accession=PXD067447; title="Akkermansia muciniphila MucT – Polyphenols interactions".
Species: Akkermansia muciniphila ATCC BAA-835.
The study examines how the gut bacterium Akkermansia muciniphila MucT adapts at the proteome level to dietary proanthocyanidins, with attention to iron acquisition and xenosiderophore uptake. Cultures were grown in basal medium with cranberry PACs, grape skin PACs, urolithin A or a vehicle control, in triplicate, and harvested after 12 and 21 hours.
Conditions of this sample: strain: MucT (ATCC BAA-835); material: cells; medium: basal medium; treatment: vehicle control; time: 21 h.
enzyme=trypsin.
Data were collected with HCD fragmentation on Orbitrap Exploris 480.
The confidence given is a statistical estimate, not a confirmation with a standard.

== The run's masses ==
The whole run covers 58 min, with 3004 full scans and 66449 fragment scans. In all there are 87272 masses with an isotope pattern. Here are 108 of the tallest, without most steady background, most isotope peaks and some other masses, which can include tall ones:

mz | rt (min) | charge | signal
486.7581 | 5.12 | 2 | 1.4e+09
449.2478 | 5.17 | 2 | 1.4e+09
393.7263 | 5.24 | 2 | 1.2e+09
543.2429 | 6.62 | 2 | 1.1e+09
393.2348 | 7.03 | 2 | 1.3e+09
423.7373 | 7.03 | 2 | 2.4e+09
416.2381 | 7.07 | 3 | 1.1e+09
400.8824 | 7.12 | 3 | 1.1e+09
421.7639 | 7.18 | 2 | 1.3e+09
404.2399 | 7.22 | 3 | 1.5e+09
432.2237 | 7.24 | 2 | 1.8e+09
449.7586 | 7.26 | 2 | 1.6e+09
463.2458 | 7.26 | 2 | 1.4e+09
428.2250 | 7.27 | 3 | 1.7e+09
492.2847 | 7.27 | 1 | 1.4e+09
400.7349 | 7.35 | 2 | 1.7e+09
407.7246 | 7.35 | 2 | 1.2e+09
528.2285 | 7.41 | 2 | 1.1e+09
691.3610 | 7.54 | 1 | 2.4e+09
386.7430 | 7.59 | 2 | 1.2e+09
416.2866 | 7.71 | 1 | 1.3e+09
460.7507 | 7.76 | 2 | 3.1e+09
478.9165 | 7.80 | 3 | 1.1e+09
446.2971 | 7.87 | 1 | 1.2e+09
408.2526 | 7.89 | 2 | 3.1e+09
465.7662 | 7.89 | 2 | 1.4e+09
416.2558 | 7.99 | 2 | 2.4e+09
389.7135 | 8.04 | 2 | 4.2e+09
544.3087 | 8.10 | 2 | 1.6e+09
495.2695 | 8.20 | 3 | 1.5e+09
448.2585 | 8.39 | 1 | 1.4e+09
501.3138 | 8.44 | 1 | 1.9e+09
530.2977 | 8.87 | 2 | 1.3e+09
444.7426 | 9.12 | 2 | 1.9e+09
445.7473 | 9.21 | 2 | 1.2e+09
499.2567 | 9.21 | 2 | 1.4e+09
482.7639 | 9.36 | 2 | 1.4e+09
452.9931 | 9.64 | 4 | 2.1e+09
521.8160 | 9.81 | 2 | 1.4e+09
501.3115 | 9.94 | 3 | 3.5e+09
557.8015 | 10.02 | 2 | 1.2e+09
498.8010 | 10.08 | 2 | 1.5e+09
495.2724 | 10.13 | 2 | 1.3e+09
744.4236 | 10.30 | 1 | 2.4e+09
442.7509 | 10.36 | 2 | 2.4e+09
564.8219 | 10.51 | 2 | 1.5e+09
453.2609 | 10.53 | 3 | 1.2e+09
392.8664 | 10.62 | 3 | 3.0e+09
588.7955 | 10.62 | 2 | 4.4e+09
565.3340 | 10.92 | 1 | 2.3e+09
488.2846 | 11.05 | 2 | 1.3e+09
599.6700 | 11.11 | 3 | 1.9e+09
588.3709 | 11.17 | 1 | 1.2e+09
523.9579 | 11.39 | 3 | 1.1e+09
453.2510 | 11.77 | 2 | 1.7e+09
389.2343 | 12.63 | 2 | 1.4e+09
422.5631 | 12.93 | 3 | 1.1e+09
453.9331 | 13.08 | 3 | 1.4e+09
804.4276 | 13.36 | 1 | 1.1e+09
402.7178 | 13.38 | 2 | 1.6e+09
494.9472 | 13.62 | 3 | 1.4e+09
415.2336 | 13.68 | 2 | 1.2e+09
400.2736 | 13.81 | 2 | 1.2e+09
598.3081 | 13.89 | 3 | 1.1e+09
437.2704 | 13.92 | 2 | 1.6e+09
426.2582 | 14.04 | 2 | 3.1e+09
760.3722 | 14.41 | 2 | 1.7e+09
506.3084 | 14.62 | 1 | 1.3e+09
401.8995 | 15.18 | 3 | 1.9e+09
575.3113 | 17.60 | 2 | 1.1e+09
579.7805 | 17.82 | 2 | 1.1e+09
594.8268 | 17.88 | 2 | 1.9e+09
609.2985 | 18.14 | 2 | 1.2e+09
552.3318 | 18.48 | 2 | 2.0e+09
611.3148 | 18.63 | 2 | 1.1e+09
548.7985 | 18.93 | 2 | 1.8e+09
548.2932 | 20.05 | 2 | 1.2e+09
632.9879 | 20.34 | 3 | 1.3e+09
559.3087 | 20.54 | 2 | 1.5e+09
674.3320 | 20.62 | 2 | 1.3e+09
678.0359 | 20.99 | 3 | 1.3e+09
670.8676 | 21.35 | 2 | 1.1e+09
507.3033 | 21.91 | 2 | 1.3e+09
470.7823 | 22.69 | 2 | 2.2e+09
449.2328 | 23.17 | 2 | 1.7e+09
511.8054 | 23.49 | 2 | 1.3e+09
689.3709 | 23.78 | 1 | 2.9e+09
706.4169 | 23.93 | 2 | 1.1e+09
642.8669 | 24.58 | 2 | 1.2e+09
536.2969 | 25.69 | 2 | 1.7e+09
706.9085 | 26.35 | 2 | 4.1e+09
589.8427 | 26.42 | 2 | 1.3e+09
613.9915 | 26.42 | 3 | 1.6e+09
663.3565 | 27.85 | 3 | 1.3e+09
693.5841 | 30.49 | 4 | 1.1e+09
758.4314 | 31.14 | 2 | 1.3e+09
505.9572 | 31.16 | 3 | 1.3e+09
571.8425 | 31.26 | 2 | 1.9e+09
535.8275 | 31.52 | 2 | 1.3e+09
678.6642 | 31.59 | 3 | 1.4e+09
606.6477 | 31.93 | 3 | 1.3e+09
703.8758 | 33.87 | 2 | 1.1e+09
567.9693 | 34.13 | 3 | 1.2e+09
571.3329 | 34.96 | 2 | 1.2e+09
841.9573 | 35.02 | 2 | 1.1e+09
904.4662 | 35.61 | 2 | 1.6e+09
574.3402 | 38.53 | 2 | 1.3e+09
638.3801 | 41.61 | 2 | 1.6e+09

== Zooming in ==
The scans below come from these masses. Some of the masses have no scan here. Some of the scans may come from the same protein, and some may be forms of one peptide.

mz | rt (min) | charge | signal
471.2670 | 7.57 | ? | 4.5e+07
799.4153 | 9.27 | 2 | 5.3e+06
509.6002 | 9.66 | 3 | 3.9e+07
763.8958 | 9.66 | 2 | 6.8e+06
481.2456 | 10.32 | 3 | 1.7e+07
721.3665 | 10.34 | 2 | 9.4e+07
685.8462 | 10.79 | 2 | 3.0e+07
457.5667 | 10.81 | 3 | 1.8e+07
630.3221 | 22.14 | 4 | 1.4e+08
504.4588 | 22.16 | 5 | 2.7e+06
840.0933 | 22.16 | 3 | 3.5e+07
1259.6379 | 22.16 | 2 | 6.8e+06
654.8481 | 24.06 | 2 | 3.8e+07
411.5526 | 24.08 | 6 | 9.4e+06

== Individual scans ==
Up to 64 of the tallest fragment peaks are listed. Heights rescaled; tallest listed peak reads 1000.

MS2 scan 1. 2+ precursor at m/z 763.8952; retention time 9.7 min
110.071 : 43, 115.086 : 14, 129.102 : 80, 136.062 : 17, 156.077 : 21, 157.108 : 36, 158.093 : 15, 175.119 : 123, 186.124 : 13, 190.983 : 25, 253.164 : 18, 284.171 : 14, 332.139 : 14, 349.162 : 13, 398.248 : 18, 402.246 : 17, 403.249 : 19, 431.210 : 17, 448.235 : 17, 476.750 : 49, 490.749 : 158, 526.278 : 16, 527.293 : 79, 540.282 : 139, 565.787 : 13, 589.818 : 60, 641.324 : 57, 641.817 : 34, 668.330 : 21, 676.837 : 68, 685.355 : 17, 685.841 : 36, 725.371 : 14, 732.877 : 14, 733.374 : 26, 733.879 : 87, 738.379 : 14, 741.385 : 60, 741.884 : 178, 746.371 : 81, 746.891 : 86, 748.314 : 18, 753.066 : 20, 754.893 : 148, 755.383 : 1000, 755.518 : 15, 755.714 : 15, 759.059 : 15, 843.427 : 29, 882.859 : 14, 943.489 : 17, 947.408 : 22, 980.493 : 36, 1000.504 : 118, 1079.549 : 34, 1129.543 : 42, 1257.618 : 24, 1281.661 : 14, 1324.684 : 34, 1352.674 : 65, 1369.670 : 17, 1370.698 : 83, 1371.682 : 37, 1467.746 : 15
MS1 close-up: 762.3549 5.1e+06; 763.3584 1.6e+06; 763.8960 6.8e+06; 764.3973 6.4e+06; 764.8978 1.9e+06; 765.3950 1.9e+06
Shortlist:
1. RLQEGTTGHVVCAR (prob. 99%)
Peak identities: {"H immonium": 110.07, "y1-H2O": 157.11, "y1-NH3": 158.09, "y1": 175.12, "b2-NH3": 253.16, "y3-NH3": 332.14, "y3": 349.16, "b3": 398.25, "y4-NH3": 431.21, "y4": 448.24, "b9++": 490.75, "b4": 527.29, "b10++": 540.28, "b11++": 589.82, "b12++": 641.32, "b6-NH3": 668.33, "b13++": 676.84, "b6": 685.36, "y13++": 685.84, "y7": 741.39, "p-H2O++": 754.89, "p-NH3++": 755.38, "b8": 843.43, "y9": 943.49, "b9": 980.49, "y10": 1000.50, "b10": 1079.55, "y11": 1129.54, "y12": 1257.62, "b12": 1281.66, "a13": 1324.68, "b13": 1352.67, "y13": 1370.70}

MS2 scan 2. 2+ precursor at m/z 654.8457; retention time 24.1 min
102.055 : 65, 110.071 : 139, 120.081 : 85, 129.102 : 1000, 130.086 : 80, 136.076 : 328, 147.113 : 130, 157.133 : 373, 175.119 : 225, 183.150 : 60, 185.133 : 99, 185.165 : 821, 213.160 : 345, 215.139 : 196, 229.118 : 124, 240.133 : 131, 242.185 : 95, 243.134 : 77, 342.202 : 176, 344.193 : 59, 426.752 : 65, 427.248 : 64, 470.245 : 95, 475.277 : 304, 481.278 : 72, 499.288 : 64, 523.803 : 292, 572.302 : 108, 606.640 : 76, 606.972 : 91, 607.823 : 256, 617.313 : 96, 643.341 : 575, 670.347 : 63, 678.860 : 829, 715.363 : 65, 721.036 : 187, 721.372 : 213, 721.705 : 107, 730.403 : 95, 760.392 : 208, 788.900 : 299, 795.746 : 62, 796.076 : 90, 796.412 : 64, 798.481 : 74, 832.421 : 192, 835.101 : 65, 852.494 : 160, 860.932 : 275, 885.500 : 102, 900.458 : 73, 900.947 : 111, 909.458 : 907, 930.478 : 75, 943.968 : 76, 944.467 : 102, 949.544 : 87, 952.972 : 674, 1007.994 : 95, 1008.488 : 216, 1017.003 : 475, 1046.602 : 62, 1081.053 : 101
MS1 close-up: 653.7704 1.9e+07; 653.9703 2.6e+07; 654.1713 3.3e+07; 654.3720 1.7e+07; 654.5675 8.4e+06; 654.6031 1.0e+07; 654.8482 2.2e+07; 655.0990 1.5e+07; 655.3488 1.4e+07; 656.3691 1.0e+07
Shortlist: unidentified

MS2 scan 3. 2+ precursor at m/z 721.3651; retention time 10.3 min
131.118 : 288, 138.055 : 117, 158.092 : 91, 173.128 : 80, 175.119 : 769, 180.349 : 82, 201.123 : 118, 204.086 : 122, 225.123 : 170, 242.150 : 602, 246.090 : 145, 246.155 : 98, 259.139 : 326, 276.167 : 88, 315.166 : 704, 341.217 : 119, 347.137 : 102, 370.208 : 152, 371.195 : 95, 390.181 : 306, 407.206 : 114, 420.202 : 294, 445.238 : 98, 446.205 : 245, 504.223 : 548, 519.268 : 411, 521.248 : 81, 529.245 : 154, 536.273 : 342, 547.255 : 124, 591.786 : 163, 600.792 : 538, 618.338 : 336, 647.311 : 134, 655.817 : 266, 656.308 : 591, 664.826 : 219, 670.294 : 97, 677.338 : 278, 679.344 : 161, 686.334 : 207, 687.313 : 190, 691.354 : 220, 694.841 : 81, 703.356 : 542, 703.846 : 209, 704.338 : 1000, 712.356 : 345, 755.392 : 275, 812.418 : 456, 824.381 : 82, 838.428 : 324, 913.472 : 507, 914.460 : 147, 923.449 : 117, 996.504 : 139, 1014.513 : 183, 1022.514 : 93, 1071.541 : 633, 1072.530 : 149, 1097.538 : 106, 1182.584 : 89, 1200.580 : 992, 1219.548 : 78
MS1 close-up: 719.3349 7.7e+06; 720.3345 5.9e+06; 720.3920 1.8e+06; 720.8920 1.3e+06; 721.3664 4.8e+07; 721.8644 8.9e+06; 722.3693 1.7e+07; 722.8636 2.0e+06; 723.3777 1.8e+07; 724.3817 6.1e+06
Shortlist:
1. LQEGTTGHVVC[Propionamide]AR (prob. 90%)
Peak identities: {"y1-NH3": 158.09, "y1": 175.12, "b2-NH3": 225.12, "b2": 242.15, "C[Propionamide]A internal": 246.09, "y2": 246.16, "b3": 371.20, "y3": 420.20, "y4": 519.27, "y10++": 536.27, "y11-H2O++": 591.79, "y11++": 600.79, "y5": 618.34, "y12-H2O++": 655.82, "y12-NH3++": 656.31, "y12++": 664.83, "b7-NH3": 670.29, "p-H2O++": 712.36, "y6": 755.39, "y7": 812.42, "b8": 824.38, "y8": 913.47, "b9": 923.45, "y9-H2O": 996.50, "y9": 1014.51, "b10": 1022.51, "y10": 1071.54, "y11-H2O": 1182.58, "y11": 1200.58}

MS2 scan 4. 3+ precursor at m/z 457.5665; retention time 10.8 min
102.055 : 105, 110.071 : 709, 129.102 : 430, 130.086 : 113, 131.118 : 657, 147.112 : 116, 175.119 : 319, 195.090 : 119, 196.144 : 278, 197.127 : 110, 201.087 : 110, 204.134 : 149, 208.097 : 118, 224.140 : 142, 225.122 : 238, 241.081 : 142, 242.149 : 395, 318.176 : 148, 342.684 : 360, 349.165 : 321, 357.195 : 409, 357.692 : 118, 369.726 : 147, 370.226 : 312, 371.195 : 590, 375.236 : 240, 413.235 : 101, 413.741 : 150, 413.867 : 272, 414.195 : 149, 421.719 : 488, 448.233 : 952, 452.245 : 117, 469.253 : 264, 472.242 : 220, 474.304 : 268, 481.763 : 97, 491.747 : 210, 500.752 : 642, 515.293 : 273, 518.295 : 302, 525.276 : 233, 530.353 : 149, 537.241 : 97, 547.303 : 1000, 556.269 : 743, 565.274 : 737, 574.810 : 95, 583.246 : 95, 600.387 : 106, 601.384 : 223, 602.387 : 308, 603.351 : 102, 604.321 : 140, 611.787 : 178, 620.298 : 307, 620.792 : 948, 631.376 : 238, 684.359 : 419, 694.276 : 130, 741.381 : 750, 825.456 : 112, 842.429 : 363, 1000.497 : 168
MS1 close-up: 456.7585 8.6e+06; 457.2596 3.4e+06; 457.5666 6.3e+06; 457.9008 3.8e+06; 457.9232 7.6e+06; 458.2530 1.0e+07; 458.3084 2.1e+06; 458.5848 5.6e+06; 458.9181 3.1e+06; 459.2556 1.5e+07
Compared with scan 3, the neutral mass is about 71.04 Da lighter. Recurring here: scan 3's b2, b3 and y1. Moved by the same mass: scan 3's y3 to 349.17, y4 to 448.23, y5 to 547.30, y6 to 684.36, y7 to 741.38.
Shortlist:
1. LQEGTTGHVVCAR (prob. 99%)
Peak identities: {"E immonium": 102.06, "H immonium": 110.07, "y1": 175.12, "b2-H2O": 224.14, "b2-NH3": 225.12, "b2": 242.15, "y6++": 342.68, "y3": 349.17, "b3": 371.20, "y8++": 421.72, "y4": 448.23, "y9++": 472.24, "y10-H2O++": 491.75, "y10++": 500.75, "y5": 547.30, "y11-H2O++": 556.27, "y11++": 565.27, "y12-H2O++": 620.30, "y12-NH3++": 620.79, "y6": 684.36, "y7": 741.38, "y8": 842.43, "y10": 1000.50}

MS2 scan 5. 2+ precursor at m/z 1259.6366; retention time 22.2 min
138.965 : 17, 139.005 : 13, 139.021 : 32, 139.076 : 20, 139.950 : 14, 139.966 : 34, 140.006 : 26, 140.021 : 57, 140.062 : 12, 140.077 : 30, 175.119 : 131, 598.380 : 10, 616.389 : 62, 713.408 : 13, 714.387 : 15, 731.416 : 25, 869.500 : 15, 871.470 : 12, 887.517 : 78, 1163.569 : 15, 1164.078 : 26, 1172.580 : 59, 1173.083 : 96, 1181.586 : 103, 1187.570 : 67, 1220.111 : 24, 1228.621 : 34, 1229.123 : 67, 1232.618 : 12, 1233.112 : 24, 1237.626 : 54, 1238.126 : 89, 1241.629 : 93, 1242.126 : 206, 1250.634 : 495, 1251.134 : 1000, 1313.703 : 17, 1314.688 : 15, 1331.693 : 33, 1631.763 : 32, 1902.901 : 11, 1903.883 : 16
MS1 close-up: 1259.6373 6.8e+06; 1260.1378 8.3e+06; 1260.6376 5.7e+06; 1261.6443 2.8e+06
Shortlist:
1. SKVQWEISNDEVTDRDTALRR (prob. 90%)
Peak identities: {"y1": 175.12, "y5-H2O": 598.38, "y5": 616.39, "y6-H2O": 713.41, "y6-NH3": 714.39, "y6": 731.42, "y7-H2O": 869.50, "b7": 871.47, "y7": 887.52, "b20-H2O++": 1163.57, "b20-H2O++ 13C": 1164.08, "b20++": 1172.58, "b20++ 13C": 1173.08, "b10": 1187.57, "p-H2O++": 1250.63, "p-NH3++": 1251.13, "y11-H2O": 1313.70, "y11-NH3": 1314.69, "y11": 1331.69, "b14": 1631.76}

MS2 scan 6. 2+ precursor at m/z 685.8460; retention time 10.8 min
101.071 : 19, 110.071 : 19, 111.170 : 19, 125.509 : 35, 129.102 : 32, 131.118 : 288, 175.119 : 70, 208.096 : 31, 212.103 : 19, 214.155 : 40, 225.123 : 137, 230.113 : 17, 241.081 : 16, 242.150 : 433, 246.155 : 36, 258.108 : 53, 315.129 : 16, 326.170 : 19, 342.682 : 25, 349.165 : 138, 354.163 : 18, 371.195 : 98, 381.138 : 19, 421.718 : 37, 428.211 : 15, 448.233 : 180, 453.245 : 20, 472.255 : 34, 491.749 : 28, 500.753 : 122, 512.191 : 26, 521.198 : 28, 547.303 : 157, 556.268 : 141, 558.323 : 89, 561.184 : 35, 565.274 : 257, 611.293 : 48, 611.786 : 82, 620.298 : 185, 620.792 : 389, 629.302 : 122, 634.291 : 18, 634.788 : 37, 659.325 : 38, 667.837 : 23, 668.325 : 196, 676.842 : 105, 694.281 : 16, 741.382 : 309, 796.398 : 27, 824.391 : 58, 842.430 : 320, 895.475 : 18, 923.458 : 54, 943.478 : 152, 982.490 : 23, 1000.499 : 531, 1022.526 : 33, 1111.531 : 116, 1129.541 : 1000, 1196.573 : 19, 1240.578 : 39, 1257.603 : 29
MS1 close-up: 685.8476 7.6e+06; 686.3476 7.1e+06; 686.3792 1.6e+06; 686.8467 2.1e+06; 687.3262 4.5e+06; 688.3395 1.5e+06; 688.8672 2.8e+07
Same neutral mass as scan 4, at another charge and at about the same time. Recurring here: scan 4's y5, y6++, y7, y8, y8++, y10, y10++ and y11++.
Shortlist:
1. LQEGTTGHVVCAR (prob. 99%)
Peak identities: {"Q immonium": 101.07, "H immonium": 110.07, "y1": 175.12, "a2": 214.16, "b2-NH3": 225.12, "QE-CO internal": 230.11, "b2": 242.15, "y2": 246.16, "QE internal": 258.11, "QEG internal": 315.13, "y6++": 342.68, "y3": 349.17, "b3-NH3": 354.16, "b3": 371.20, "y8++": 421.72, "b4": 428.21, "y4": 448.23, "y10-H2O++": 491.75, "y10++": 500.75, "y5": 547.30, "y11-H2O++": 556.27, "y11++": 565.27, "y12-H2O++": 620.30, "y12-NH3++": 620.79, "y12++": 629.30, "p-H2O++": 676.84, "y7": 741.38, "a8": 796.40, "b8": 824.39, "y8": 842.43, "b9": 923.46, "y9": 943.48, "y10-H2O": 982.49, "y10": 1000.50, "b10": 1022.53, "y11-H2O": 1111.53, "y11": 1129.54, "b12": 1196.57, "y12-NH3": 1240.58, "y12": 1257.60}

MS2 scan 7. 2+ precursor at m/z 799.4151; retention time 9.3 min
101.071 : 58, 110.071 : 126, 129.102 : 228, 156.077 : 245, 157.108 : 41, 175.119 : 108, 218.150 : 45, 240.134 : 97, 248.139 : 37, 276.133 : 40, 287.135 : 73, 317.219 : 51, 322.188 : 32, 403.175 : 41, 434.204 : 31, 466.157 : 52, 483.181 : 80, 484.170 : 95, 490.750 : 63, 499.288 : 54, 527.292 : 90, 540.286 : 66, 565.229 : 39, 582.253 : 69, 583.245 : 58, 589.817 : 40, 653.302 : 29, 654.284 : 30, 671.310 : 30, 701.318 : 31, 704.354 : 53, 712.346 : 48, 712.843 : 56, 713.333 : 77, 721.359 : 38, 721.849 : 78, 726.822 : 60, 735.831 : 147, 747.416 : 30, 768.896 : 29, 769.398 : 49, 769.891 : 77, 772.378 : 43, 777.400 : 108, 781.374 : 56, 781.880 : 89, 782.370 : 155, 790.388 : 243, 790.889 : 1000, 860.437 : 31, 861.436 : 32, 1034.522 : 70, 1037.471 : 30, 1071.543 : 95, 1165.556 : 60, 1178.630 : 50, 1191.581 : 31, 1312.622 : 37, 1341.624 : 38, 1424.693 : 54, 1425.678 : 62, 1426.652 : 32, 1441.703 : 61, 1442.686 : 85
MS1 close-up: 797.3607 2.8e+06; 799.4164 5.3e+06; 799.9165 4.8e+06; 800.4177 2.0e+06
Shortlist:
1. RLQEGTTGHVVC[Propionamide]AR (prob. 40%)
Peak identities: {"Q immonium": 101.07, "H immonium": 110.07, "y1-H2O": 157.11, "y1": 175.12, "y3-NH3": 403.18, "b9++": 490.75, "b4": 527.29, "b10++": 540.29, "b11++": 589.82, "b13++": 712.35, "y13-NH3++": 712.84, "y13++": 721.36, "b7-NH3": 769.40, "p-NH3++": 790.89, "y10": 1071.54, "b11": 1178.63, "y13-NH3": 1424.69, "y13": 1441.70}

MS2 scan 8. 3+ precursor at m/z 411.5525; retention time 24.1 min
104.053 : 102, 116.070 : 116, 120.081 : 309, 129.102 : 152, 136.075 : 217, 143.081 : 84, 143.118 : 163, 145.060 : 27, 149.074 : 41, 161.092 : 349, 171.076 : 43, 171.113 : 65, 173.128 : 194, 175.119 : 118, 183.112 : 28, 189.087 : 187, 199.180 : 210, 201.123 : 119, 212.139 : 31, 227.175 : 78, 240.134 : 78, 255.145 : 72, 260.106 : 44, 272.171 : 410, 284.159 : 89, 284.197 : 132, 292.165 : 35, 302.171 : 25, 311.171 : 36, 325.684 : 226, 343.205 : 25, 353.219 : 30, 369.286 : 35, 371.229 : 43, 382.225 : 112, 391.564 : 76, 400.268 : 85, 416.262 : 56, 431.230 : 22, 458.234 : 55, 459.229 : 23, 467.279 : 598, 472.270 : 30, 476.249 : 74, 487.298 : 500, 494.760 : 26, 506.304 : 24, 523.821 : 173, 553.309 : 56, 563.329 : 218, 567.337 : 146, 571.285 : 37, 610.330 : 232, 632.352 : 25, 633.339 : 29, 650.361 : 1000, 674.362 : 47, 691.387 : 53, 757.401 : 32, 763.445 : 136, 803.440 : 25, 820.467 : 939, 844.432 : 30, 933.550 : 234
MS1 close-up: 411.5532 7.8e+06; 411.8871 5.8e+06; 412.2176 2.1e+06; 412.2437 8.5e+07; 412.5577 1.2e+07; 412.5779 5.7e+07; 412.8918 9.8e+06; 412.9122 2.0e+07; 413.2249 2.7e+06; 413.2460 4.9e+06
Shortlist: no reliable match
Several fragments fit a peptide of similar m/z: TSLLGIYSKPR [z=3] - y1 175.12, b2 189.09, y2 272.17, b3 302.17, y3 400.27, y4 487.30, y5 650.36, y6 763.45, y7 820.47, y8 933.55

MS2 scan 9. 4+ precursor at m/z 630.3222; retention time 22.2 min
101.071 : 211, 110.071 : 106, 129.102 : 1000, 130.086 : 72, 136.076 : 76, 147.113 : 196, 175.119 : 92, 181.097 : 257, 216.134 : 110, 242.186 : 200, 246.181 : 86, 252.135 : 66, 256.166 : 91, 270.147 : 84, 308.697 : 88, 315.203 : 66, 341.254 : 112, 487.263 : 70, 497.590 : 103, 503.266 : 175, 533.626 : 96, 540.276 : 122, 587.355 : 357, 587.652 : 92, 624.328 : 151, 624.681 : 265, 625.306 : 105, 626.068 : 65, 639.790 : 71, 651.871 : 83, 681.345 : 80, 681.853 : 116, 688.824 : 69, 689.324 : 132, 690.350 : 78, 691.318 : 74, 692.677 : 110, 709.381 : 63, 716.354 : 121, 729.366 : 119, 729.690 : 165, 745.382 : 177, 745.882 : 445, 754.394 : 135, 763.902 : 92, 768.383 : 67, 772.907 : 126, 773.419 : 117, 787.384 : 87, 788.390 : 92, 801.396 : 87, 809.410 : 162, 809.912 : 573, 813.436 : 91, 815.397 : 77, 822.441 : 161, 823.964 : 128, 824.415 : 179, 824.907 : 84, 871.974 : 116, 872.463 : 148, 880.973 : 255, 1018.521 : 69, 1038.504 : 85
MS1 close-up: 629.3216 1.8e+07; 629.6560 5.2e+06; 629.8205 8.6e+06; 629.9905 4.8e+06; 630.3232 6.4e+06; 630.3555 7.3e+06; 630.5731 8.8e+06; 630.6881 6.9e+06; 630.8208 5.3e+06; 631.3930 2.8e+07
Shortlist:
1. SKVQWEISNDEVTDRDTALRR (prob. 90%)
Peak identities: {"Q immonium": 101.07, "y1": 175.12, "b2": 216.13, "y5++": 308.70, "b3": 315.20, "p-NH3++++": 626.07, "y17+++": 692.68, "y19+++": 768.38, "y14-H2O++": 815.40, "y14++": 824.42, "y17++": 1038.50}

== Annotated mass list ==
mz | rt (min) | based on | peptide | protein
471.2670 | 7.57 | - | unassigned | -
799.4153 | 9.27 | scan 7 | RLQEGTTGHVVC[Propionamide]AR (only a guess) | Uncharacterized protein (B2UR27), if the peptide is right
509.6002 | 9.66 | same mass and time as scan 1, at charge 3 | RLQEGTTGHVVCAR | Uncharacterized protein (B2UR27)
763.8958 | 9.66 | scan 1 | RLQEGTTGHVVCAR | Uncharacterized protein (B2UR27)
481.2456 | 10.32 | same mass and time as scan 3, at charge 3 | LQEGTTGHVVC[Propionamide]AR | Uncharacterized protein (B2UR27)
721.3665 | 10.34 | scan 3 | LQEGTTGHVVC[Propionamide]AR | Uncharacterized protein (B2UR27)
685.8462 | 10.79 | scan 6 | LQEGTTGHVVCAR | Uncharacterized protein (B2UR27)
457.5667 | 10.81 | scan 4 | LQEGTTGHVVCAR | Uncharacterized protein (B2UR27)
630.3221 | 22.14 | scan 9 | SKVQWEISNDEVTDRDTALRR | Uncharacterized protein (B2UR27)
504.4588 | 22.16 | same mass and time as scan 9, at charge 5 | SKVQWEISNDEVTDRDTALRR | Uncharacterized protein (B2UR27)
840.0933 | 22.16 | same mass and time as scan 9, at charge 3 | SKVQWEISNDEVTDRDTALRR | Uncharacterized protein (B2UR27)
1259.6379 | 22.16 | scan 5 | SKVQWEISNDEVTDRDTALRR | Uncharacterized protein (B2UR27)
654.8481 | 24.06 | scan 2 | unassigned | -
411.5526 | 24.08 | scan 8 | unassigned | -

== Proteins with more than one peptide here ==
- Scans 1, 3, 4, 5, 6 and 9: 3 peptides of Uncharacterized protein (Amuc_1086, B2UR27). These scans cover residues 2-35 of its 135 residues. Scan 7 may belong here too.